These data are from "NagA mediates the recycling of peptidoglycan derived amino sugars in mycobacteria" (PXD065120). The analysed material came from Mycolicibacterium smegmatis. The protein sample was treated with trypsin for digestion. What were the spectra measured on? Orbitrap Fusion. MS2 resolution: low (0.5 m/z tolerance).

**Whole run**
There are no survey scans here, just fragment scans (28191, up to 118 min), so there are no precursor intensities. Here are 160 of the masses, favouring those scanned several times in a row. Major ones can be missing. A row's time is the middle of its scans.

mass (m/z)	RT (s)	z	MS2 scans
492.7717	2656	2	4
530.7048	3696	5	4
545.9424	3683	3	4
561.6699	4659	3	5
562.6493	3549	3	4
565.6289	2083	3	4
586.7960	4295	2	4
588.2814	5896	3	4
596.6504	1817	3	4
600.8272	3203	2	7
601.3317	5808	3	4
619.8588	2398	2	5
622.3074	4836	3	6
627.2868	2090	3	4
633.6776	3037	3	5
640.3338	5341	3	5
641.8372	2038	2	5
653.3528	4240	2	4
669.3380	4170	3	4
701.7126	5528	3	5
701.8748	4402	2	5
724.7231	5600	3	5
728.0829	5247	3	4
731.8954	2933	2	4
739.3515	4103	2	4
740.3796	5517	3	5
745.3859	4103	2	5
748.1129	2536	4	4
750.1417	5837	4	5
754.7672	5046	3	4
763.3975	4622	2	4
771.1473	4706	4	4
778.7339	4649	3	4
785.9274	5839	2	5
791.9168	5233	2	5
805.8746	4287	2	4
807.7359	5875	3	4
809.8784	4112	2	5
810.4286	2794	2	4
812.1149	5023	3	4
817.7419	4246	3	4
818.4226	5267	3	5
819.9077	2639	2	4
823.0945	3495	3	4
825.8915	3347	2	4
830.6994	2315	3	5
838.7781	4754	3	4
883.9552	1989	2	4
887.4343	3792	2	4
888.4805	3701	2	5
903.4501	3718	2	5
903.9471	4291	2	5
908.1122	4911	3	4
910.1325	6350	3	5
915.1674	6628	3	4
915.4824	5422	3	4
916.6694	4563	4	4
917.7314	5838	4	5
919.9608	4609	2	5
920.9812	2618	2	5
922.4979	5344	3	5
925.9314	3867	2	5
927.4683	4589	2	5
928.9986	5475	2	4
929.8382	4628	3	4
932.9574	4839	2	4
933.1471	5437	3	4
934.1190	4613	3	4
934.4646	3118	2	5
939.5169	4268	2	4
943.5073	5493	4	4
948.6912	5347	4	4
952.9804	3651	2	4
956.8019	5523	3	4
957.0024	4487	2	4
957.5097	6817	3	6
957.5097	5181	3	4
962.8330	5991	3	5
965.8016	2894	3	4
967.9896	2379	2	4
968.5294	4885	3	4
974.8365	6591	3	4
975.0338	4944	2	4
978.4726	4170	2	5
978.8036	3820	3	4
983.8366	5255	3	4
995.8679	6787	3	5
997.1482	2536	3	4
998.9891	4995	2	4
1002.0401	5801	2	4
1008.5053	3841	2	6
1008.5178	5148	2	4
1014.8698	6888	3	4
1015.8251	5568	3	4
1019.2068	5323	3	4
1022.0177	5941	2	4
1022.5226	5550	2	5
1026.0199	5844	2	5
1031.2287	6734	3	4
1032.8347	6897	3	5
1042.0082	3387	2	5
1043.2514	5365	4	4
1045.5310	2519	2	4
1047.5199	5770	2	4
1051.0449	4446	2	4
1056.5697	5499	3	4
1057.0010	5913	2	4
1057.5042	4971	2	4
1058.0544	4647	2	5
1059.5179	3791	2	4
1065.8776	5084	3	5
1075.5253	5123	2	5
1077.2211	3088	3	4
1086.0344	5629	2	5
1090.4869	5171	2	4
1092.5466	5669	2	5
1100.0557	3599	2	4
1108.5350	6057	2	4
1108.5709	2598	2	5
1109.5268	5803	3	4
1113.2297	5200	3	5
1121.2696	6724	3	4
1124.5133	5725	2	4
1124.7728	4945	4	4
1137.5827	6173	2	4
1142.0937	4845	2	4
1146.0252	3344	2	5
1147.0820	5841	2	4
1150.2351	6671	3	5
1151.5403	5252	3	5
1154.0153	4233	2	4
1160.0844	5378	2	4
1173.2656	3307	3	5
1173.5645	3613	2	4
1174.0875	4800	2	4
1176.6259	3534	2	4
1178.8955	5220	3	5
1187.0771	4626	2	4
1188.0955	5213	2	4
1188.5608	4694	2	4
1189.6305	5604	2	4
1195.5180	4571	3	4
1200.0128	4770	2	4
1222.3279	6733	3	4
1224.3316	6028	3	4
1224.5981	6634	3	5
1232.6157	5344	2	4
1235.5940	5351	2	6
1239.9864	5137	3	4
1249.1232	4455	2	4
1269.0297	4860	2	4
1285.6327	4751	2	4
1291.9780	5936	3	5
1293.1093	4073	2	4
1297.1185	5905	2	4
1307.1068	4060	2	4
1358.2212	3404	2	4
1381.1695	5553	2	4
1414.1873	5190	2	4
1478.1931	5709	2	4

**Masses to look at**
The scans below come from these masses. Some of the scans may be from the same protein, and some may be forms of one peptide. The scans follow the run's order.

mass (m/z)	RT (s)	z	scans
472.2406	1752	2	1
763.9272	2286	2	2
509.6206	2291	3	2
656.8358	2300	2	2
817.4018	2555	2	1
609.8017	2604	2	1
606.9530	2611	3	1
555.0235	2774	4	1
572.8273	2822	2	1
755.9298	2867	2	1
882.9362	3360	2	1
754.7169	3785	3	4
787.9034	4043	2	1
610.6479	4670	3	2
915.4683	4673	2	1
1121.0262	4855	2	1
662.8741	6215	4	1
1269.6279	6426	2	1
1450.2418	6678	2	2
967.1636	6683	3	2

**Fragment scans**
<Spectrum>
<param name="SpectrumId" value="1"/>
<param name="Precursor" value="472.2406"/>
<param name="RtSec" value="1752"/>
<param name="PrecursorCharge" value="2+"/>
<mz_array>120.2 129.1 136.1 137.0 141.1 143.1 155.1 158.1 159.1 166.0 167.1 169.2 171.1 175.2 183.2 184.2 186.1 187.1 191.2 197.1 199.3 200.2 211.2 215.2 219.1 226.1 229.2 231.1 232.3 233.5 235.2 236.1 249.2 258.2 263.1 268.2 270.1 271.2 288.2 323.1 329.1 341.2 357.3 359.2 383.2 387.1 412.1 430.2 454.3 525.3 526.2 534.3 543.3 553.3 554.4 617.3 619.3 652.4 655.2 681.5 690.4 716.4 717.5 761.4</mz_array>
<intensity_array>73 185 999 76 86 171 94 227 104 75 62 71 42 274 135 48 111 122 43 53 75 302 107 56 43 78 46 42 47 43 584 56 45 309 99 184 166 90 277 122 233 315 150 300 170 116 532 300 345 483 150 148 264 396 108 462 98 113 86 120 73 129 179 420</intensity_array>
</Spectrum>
Explained peaks: y1-NH3 at 158.1, y1 at 175.2, a2 at 235.2, b2 at 263.1, y2-H2O at 270.1, y2 at 288.2, y5++ at 341.2, y3 at 387.1, y4 at 534.3, y5 at 681.5
Suggested sequence: YVM(ox)M(ox)VLR
Confidence: high

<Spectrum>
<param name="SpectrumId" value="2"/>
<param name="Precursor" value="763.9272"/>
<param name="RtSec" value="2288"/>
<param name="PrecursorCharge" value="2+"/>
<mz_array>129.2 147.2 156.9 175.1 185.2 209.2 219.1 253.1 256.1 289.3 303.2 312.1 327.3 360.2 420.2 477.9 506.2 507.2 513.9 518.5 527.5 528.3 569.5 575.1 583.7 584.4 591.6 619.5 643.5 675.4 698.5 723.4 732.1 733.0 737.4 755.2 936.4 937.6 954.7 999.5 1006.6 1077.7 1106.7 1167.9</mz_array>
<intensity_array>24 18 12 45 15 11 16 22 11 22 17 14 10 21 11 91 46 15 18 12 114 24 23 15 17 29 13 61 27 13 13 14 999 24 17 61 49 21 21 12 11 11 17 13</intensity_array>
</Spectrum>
Explained peaks: y1 at 175.1, b10 at 936.4, b10 iso1 at 937.6
Suggested sequence: LAIAAAGRPDVVAM(ox)R
Confidence: fairly high

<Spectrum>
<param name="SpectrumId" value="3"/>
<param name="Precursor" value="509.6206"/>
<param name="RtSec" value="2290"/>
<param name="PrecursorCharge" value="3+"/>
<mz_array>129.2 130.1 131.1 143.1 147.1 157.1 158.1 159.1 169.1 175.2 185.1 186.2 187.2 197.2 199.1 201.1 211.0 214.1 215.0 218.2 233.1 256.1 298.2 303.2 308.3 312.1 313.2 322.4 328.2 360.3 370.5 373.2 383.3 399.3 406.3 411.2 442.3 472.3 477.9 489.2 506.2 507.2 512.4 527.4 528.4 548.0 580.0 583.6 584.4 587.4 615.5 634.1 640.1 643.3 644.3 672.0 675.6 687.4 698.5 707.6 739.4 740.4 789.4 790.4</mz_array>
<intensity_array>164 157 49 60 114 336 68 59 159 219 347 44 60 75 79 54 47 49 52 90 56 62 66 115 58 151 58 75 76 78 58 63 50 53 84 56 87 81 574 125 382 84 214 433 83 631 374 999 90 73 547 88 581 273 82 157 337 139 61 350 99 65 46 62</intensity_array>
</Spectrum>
Explained peaks: a2 or y1-H2O at 157.1, y1 at 175.2, b2 at 185.1, b3 at 298.2, y2 at 322.4, b9++ at 411.2, y11++ at 580.0, y12++ at 615.5, y13++ at 672.0, y14++ at 707.6
Suggested sequence: LAIAAAGRPDVVAM(ox)R
Confidence: high

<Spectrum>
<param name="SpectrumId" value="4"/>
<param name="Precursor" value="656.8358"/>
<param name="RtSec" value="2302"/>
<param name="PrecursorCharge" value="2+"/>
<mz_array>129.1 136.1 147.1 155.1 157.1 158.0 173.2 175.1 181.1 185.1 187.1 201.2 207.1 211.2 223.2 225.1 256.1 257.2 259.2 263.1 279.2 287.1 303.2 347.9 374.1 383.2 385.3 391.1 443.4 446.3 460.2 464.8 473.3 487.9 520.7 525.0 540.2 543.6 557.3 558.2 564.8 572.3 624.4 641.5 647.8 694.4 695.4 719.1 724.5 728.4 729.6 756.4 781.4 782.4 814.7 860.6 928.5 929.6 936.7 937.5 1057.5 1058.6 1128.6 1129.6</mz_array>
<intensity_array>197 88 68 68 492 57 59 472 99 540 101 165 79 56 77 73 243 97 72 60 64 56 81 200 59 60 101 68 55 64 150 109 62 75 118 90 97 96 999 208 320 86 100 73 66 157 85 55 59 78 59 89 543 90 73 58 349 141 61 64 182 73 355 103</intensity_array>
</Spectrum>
Explained peaks: a2 or y1-H2O at 157.1, y1 at 175.1, b2 at 185.1, b3 at 256.1, y6++ at 347.9, b4 at 385.3, y4 at 460.2, y8++ at 464.8, y5-NH3 at 540.2, y5 at 557.3, y5 iso1 at 558.2, y10++ at 564.8, precursor-H2O++ at 647.8, y6 at 694.4, y6 iso1 at 695.4, a7 at 728.4, b7 at 756.4, y7 at 781.4, y7 iso1 at 782.4, y8 at 928.5, y8 iso1 at 929.6, y9 at 1057.5, y9 iso1 at 1058.6, y10 at 1128.6, y10 iso1 at 1129.6
Suggested sequence: ALAEFSHPGLDR
Confidence: high

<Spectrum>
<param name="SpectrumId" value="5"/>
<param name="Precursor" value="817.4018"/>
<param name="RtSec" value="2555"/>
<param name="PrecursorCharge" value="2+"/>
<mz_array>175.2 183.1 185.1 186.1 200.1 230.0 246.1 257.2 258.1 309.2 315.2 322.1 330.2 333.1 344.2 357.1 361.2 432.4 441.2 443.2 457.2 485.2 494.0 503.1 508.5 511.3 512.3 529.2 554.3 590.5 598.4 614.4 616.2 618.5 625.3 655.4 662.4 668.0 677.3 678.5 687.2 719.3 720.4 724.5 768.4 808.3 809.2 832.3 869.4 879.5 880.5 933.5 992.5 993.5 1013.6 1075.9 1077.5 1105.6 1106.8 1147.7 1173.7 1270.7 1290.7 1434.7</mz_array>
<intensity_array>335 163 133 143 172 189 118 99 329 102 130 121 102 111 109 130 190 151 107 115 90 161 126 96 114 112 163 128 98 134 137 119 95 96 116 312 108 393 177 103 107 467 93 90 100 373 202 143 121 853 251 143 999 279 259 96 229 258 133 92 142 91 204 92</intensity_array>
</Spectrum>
Explained peaks: y1 at 175.2, b2-NH3 at 183.1, b2 at 200.1, b3 at 257.2, b4 at 344.2, y3 at 361.2, b6-H2O at 511.3, b6-NH3 at 512.3, b6 at 529.2, a7 at 614.4, b7-NH3 at 625.3, y7 at 677.3, y7 iso1 at 678.5, y9 at 879.5, y9 iso1 at 880.5, y10 at 992.5, y10 iso1 at 993.5, y11 at 1105.6, y13 at 1290.7, y15 at 1434.7
Suggested sequence: AQGSGQIIAMSSAAGER
Confidence: high

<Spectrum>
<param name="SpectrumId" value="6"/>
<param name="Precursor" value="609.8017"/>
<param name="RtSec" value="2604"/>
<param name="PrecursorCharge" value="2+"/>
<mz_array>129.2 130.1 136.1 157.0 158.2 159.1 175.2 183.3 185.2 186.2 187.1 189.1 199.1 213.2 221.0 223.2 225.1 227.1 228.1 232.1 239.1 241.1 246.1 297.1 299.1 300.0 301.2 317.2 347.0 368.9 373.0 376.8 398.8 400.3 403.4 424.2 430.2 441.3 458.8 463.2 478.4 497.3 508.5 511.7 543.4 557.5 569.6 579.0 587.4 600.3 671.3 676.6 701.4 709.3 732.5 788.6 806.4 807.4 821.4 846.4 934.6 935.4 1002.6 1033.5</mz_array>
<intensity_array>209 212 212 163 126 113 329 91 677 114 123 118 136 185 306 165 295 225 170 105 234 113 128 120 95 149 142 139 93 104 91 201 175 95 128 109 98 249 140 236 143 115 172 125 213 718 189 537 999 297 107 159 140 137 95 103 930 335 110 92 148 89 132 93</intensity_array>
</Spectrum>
Explained peaks: y1-H2O at 157.0, y1 at 175.2, a2 at 189.1, b2-H2O at 199.1, y2 at 246.1, y3 at 317.2, y4 at 430.2, y5 at 543.4, y6 at 671.3, y9 at 1002.6
Suggested sequence: DTSDEQLLAAR
Confidence: fairly high

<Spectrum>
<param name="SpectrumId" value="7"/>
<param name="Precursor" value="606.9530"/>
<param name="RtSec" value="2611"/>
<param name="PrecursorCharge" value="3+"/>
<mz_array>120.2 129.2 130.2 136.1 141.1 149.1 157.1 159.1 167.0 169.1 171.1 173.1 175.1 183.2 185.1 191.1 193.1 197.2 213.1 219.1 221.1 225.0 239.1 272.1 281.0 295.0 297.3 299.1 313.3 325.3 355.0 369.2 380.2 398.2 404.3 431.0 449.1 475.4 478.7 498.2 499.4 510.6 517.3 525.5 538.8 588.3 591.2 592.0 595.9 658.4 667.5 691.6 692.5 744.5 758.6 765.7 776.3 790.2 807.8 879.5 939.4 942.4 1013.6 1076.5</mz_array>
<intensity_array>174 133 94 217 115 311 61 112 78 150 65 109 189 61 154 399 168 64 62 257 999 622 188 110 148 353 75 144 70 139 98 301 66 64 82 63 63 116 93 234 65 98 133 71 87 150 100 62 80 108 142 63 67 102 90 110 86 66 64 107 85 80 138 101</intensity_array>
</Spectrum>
Explained peaks: imm F at 120.2, imm Y at 136.1, y1-H2O at 157.1, y1 at 175.1, a2 at 191.1, b2 at 219.1, y2 at 272.1, y3 at 369.2, y4 at 498.2, y4 iso1 at 499.4, y8++ at 538.8, y10-H2O++ at 658.4, y10++ at 667.5, y12++ or b13-H2O++ at 765.7, y6 at 776.3, y7 at 939.4, y8 at 1076.5
Suggested sequence: AFAPVQEHYYDEPPR
Confidence: high

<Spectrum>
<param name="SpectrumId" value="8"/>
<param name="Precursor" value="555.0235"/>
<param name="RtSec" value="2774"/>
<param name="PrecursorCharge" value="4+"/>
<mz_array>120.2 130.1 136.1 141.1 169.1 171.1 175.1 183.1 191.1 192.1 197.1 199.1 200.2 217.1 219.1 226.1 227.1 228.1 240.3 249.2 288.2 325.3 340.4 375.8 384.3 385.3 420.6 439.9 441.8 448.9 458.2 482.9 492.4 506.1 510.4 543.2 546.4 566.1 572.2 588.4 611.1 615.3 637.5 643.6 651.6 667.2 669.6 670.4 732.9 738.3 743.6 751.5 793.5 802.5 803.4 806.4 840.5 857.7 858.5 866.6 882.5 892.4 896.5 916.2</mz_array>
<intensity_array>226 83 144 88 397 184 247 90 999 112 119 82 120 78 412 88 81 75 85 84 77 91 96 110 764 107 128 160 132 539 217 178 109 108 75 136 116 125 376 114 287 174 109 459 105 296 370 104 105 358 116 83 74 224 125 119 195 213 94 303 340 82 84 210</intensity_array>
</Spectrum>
Relative to scan 7, the neutral mass is about 398.23 Da heavier. Recurring here: scan 7's b2 and y1. Shifted by that mass, divided by the ion's charge: that scan's y2 to 670.4 (y5 here), y4 to 896.5 (y7 here), y8++ to 738.3 (y11++ here), y10++ to 866.6 (y13++ here).
Explained peaks: imm F at 120.2, imm Y at 136.1, y1 at 175.1, a2 at 191.1, b2 at 219.1, y6++ at 384.3, y7++ at 448.9, y15+++ at 643.6, y16+++ at 667.2, y10++ at 669.6, y5 at 670.4, y11++ at 738.3, y12-H2O++ at 793.5, y12++ at 802.5, y13++ at 866.6, y7 at 896.5, y14++ at 916.2
Suggested sequence: AFAPVQEHYYDEPPRIER
Confidence: high

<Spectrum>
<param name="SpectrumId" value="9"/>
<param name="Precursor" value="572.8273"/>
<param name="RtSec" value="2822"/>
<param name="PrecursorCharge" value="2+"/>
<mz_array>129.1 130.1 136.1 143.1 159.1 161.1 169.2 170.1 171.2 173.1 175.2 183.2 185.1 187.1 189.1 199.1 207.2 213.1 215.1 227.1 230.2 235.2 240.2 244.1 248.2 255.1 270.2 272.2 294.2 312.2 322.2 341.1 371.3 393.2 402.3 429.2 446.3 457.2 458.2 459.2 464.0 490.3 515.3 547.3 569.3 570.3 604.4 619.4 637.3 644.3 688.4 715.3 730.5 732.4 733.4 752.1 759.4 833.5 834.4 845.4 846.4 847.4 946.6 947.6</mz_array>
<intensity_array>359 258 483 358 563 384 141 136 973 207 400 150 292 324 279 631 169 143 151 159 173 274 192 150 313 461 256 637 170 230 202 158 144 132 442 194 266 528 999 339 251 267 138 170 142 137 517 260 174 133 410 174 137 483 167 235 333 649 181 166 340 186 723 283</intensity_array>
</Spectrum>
Explained peaks: a2 at 171.2, y1 at 175.2, b2 at 199.1, y2 at 272.2, b3-H2O at 294.2, b3 at 312.2, y4 at 457.2, y5 at 604.4, b6 at 688.4, y6-NH3 at 715.3, y6 at 732.4, y6 iso1 at 733.4, y7 at 833.5, y7 iso1 at 834.4, y8 at 946.6, y8 iso1 at 947.6
Suggested sequence: VVLTQFGQPR
Confidence: high

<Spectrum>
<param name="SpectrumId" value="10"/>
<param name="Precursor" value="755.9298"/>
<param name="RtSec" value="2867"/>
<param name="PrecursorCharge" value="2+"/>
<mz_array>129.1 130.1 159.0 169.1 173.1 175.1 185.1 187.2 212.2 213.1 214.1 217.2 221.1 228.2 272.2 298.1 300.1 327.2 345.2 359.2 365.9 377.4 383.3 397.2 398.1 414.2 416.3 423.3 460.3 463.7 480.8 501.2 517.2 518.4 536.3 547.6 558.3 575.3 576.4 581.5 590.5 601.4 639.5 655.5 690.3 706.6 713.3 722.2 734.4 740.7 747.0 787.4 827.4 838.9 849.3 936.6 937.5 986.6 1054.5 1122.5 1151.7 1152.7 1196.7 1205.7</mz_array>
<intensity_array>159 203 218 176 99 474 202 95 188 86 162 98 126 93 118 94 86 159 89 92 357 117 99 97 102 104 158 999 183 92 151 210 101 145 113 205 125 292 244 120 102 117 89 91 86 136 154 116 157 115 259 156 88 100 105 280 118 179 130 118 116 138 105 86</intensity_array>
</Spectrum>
Explained peaks: y1 at 175.1, b2 at 185.1, y3-H2O at 359.2, b5-NH3 at 423.3, y10++ at 536.3, y5-NH3 at 558.3, y5 at 575.3, y6 at 690.3, precursor-H2O++ at 747.0, y7 at 787.4, b10 at 936.6, b10 iso1 at 937.5, y10-NH3 at 1054.5, b13 at 1205.7
Suggested sequence: LAIAAAGRPDVVAMR
Confidence: high

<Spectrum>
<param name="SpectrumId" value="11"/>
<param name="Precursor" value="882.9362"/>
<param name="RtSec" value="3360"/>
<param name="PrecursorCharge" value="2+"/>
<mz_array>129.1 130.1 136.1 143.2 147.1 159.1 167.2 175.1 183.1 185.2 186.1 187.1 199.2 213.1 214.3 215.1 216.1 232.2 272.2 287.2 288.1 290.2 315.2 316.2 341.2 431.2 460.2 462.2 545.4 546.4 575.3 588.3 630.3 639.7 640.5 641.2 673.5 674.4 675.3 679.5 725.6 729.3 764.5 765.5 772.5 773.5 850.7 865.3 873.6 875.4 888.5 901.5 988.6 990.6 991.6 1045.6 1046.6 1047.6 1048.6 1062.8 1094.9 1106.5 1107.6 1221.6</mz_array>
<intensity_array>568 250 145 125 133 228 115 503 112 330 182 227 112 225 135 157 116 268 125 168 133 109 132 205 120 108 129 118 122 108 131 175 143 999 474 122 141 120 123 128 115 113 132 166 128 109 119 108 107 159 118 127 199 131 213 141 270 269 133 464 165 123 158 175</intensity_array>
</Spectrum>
Explained peaks: y1-H2O at 129.1, y1 at 147.1, a2 at 159.1, b2 at 187.1, y3-NH3 at 272.2, b3 at 316.2, y6 at 588.3, b6-H2O at 630.3, y14++ at 725.6, y9 at 875.4, y10 at 988.6
Suggested sequence: DAEFGKELATDGELAAK
Confidence: fairly high

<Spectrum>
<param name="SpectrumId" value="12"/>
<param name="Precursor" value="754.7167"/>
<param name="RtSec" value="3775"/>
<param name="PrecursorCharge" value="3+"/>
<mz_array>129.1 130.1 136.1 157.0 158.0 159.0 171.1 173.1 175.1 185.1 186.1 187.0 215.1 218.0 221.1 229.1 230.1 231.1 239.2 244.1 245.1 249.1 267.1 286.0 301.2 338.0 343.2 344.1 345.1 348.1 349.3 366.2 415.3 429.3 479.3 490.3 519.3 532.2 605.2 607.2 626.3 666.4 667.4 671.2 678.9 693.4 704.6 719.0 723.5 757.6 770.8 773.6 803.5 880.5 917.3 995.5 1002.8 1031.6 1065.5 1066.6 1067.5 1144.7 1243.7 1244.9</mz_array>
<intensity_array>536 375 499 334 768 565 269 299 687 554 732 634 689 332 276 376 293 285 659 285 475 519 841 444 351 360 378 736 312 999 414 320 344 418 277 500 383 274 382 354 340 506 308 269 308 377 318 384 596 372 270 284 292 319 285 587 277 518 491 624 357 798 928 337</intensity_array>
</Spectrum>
Explained peaks: no ion series assigned
Suggested sequence: no reliable match

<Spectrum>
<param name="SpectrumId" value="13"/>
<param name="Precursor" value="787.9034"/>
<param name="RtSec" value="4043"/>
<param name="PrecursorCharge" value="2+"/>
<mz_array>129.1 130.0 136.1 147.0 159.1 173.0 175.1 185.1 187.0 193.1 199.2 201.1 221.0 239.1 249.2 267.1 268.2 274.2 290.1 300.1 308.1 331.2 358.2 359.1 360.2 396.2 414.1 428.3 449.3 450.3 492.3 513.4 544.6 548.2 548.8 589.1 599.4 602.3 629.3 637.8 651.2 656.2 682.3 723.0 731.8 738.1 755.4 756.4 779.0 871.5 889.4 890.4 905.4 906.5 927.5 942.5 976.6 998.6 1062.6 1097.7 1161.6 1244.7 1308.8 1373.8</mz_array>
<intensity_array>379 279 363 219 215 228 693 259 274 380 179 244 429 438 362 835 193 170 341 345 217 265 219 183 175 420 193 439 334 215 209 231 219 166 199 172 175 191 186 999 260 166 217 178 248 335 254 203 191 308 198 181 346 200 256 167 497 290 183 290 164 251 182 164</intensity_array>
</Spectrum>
Explained peaks: y1 at 175.1, a2 at 239.1, b2-H2O at 249.2, b2 at 267.1, b3-H2O at 396.2, b3 at 414.1, b8++ at 428.3, y4 at 492.3, b4 at 513.4, precursor-H2O++ at 779.0, y10 at 1062.6, y11 at 1161.6, y12 at 1308.8
Suggested sequence: HEFVATAVIDGLM(ox)R
Confidence: high

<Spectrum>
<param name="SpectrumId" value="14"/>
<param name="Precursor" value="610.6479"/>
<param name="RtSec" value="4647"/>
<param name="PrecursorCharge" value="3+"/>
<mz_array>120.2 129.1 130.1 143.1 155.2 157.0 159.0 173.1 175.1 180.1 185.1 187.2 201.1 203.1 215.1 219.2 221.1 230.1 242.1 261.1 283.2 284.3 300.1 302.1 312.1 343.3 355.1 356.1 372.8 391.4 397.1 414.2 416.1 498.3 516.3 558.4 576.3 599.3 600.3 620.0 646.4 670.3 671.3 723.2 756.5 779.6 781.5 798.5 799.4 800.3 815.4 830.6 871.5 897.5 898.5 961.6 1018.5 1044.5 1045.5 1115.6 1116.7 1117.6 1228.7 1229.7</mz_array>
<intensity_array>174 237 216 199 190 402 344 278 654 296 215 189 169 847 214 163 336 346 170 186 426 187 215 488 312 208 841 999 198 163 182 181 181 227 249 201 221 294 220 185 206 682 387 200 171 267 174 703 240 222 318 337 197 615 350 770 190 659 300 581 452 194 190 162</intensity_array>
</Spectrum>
Explained peaks: imm F at 120.2, y1-H2O or y2++ at 157.0, imm W at 159.0, y1 at 175.1, b2-H2O at 185.1, b2 at 203.1, b3 at 302.1, y2 at 312.1, y9+++ at 372.8, y3 at 498.3, y9++ at 558.4, y4 at 599.3, y5 at 670.3, y5 iso1 at 671.3, y6 at 798.5, y6 iso1 at 799.4, y7 at 897.5, y7 iso1 at 898.5, y8 at 1044.5, y8 iso1 at 1045.5, y9 at 1115.6, y9 iso1 at 1116.7, y10 at 1228.7, y10 iso1 at 1229.7
Suggested sequence: SDVATQIAFVQATWHR
Confidence: high

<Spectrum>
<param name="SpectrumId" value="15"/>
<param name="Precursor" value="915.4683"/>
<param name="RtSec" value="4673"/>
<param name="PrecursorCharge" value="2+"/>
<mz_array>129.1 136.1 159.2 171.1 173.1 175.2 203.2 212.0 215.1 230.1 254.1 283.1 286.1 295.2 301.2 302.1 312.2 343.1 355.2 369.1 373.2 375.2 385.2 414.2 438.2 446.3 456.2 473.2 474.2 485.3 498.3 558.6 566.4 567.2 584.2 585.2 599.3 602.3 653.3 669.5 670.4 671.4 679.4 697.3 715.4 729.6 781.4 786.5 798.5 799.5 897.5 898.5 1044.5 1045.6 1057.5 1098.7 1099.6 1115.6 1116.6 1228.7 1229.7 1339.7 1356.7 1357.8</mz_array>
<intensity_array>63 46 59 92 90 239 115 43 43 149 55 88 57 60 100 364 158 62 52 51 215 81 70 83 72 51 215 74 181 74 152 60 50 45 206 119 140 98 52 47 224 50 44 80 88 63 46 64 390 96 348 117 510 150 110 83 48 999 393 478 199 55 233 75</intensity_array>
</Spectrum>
The same neutral mass as scan 14, in a different charge state and at about the same time. Shared peaks include that scan's y3, y4, y5, y6, y7, y8, y9 and y10.
Explained peaks: imm W at 159.2, y1 at 175.2, b2 at 203.2, y2-NH3 at 295.2, b3 at 302.1, y2 at 312.2, b4-H2O at 355.2, b4 at 373.2, a5 at 446.3, b5-H2O at 456.2, b5 at 474.2, y3 at 498.3, b6-H2O at 584.2, y4 at 599.3, b6 at 602.3, y5-NH3 at 653.3, y5 at 670.4, y5 iso1 at 671.4, b7-H2O at 697.3, b7 at 715.4, y12++ at 729.6, y6-NH3 at 781.4, b8 at 786.5, y6 at 798.5, y6 iso1 at 799.5, y7 at 897.5, y7 iso1 at 898.5, y8 at 1044.5, y8 iso1 at 1045.6, y9-NH3 at 1098.7, y9-NH3 iso1 at 1099.6, y9 at 1115.6, y9 iso1 at 1116.6, y10 at 1228.7, y10 iso1 at 1229.7, y11-NH3 at 1339.7, y11 at 1356.7, y11 iso1 at 1357.8
Suggested sequence: SDVATQIAFVQATWHR
Confidence: high

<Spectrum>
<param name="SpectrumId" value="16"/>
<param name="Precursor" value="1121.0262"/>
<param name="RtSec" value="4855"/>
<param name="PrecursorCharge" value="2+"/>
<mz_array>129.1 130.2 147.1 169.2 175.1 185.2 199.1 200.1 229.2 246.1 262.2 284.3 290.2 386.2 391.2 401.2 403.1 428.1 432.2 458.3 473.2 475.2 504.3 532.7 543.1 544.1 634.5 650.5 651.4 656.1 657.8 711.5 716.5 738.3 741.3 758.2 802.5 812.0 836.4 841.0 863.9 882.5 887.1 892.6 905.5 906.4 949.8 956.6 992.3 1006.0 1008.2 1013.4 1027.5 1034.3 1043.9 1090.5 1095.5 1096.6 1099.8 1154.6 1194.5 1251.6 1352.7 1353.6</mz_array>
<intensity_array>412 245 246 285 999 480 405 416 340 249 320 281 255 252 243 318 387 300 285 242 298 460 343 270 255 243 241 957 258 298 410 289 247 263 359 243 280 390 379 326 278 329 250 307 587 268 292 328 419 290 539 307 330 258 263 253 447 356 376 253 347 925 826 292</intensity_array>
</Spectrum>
Explained peaks: y1 at 175.1, y2 at 246.1, y6 at 650.5, y6 iso1 at 651.4, b7-H2O at 758.2, y8 at 836.4, y11 at 1095.5, y11 iso1 at 1096.6, y12 at 1194.5, y13 at 1251.6, y14 at 1352.7, y14 iso1 at 1353.6
Suggested sequence: GNTC(cam)ELTLTGVSGDADTFGVAR
Confidence: fairly high

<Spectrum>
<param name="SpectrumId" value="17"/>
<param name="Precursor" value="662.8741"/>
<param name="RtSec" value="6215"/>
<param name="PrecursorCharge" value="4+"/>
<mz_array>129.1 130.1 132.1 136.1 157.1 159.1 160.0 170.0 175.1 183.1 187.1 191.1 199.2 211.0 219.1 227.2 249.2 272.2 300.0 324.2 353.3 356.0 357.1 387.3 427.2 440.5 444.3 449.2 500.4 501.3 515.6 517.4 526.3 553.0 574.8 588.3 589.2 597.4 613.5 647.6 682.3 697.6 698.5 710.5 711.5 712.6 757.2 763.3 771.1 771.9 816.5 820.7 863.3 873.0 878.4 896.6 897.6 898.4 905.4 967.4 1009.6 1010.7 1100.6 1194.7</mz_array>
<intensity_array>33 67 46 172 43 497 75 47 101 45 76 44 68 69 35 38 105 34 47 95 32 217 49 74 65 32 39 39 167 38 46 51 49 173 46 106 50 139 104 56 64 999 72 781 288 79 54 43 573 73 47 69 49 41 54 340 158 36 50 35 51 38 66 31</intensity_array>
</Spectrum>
Explained peaks: y1-H2O at 157.1, imm W at 159.1, y1 at 175.1, a2 at 191.1, b2 at 219.1, b3 or y6++ at 356.0, y3 at 387.3, b4 at 427.2, y4 at 500.4, y4 iso1 at 501.3, b5 at 526.3, b11-H2O++ at 588.3, b11++ at 597.4, y5 at 613.5, b6 at 682.3, b13++ at 697.6, y6 at 710.5, y6 iso1 at 711.5, b14++ at 771.1, y7 at 896.6, y7 iso1 at 897.6, y8 at 1009.6, y8 iso1 at 1010.7
Suggested sequence: AFHAVRPLSVDEAM(ox)VLWPLLVLR
Confidence: high

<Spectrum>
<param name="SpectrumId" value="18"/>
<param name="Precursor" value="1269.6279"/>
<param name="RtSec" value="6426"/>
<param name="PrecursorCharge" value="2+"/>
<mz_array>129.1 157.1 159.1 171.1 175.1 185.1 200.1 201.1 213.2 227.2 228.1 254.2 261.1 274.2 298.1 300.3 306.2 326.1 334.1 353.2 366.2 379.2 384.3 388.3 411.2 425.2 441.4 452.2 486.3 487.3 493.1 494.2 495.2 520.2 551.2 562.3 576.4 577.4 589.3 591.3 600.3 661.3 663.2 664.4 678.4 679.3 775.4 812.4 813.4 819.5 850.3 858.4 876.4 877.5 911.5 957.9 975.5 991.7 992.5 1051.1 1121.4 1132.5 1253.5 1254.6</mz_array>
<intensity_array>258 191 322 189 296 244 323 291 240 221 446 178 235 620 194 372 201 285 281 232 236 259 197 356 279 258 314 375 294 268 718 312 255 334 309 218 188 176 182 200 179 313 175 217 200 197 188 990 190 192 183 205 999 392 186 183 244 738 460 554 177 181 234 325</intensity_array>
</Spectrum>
Explained peaks: y1-H2O at 129.1, imm W at 159.1, b2 at 171.1, y2-H2O at 200.1, b3 at 300.3, y4 at 452.2, b4 at 486.3, y5 at 551.2, y6 at 664.4, b6 at 819.5, b7-H2O at 858.4, y8 or b7 at 876.4, y9 at 975.5
Suggested sequence: LGEWFWGFQQQGVVPDIVSM(ox)AK
Confidence: fairly high

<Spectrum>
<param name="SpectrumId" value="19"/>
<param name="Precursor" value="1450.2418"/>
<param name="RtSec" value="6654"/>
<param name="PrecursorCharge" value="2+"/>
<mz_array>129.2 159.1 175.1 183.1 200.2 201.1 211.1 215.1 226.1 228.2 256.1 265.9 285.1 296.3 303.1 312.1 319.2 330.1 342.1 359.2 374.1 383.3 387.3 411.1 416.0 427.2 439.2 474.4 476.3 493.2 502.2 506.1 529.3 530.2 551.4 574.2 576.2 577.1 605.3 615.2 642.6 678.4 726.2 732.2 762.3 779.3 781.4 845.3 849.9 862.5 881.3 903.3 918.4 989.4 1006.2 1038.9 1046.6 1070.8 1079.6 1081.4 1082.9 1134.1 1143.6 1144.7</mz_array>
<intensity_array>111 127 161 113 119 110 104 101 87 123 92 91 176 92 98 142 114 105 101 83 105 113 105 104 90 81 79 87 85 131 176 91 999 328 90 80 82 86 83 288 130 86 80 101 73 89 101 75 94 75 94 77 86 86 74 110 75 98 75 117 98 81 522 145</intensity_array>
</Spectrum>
Explained peaks: y1-H2O at 129.2, a2 or y2-H2O at 200.2, b2-NH3 at 211.1, b2 at 228.2, b3 at 285.1, y3 at 319.2, a5 at 427.2, y5 at 529.3, y5 iso1 at 530.2, a6 at 574.2, y8 at 918.4, y9 at 989.4, y10 at 1046.6, y11 at 1143.6, y11 iso1 at 1144.7
Suggested sequence: INGLGFSSDTLEFFEVPGAFEIPLTAK
Confidence: fairly high

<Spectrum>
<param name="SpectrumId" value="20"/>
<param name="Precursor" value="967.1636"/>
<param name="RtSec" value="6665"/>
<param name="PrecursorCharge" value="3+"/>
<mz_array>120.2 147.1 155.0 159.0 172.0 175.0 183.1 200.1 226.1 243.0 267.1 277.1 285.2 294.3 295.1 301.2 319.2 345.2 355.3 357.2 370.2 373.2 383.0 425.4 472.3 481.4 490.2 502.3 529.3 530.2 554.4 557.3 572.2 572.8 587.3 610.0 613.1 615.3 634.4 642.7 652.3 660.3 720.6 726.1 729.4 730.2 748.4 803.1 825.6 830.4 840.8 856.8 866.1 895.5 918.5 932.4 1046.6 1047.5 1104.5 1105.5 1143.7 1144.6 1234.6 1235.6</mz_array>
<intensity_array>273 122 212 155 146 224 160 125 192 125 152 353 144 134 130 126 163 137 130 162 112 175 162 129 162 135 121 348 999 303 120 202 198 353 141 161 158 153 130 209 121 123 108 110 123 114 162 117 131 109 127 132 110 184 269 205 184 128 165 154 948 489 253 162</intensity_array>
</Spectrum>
Same neutral mass as scan 19, in a different charge state and at about the same time. Recurring here: scan 19's b3, y3, y5, y8, y10 and y11.
Explained peaks: imm F at 120.2, y1 at 147.1, a2 or y2-H2O at 200.1, b3-H2O at 267.1, b3 at 285.2, y3-H2O at 301.2, y3 at 319.2, y5 at 529.3, y5 iso1 at 530.2, y11++ at 572.8, a8 at 748.4, y8 at 918.5, y10 at 1046.6, y10 iso1 at 1047.5, y11 at 1143.7, y11 iso1 at 1144.6, b12 at 1234.6, b12 iso1 at 1235.6
Suggested sequence: INGLGFSSDTLEFFEVPGAFEIPLTAK
Confidence: fairly high

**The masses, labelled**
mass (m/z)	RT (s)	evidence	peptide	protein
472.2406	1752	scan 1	YVM(ox)M(ox)VLR	dprE2
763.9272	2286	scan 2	LAIAAAGRPDVVAM(ox)R	Aminotransferase class-III (A0R2R8)
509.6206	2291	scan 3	LAIAAAGRPDVVAM(ox)R	Aminotransferase class-III (A0R2R8)
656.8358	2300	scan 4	ALAEFSHPGLDR	Aminotransferase class-III (A0R2R8)
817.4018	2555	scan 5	AQGSGQIIAMSSAAGER	dprE2
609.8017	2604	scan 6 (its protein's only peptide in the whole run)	DTSDEQLLAAR	Methyltransferase small (I7G6P4) (rests on one peptide)
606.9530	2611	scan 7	AFAPVQEHYYDEPPR	Aminotransferase class-III (A0R2R8)
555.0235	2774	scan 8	AFAPVQEHYYDEPPRIER	Aminotransferase class-III (A0R2R8)
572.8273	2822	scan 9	VVLTQFGQPR	Aminotransferase class-III (A0R2R8)
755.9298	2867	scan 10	LAIAAAGRPDVVAMR	Aminotransferase class-III (A0R2R8)
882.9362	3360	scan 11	DAEFGKELATDGELAAK	gabT
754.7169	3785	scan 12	unassigned	-
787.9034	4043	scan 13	HEFVATAVIDGLM(ox)R	ribH
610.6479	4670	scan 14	SDVATQIAFVQATWHR	ribH
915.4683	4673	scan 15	SDVATQIAFVQATWHR	ribH
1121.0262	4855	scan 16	GNTC(cam)ELTLTGVSGDADTFGVAR	Aminotransferase class-III (A0R2R8)
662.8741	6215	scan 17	AFHAVRPLSVDEAM(ox)VLWPLLVLR	Aminotransferase class-III (A0R2R8)
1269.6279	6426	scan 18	LGEWFWGFQQQGVVPDIVSM(ox)AK	Aminotransferase class-III (A0R2R8)
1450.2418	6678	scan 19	INGLGFSSDTLEFFEVPGAFEIPLTAK	ribH
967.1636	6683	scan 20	INGLGFSSDTLEFFEVPGAFEIPLTAK	ribH

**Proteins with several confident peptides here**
- Scans 1 and 5: 2 peptides of Decaprenylphosphoryl-2-keto-beta-D-erythro-pentose reductase (dprE2, A0R610). These scans cover residues 136-152 and 236-242 of its 254 residues.
- Scans 2, 3, 4, 7, 8, 9, 10, 16, 17 and 18: 8 peptides of Aminotransferase class-III (MSMEG_5211, A0R2R8). These scans cover residues 159-170, 285-307, 423-432, 480-501, 562-579, 666-680 and 798-819 of its 977 residues.
- Scans 13, 14, 15, 19 and 20: 3 peptides of 6,7-dimethyl-8-ribityllumazine synthase (ribH, A0R6M2). These scans cover residues 2-17, 31-57 and 82-95 of its 150 residues.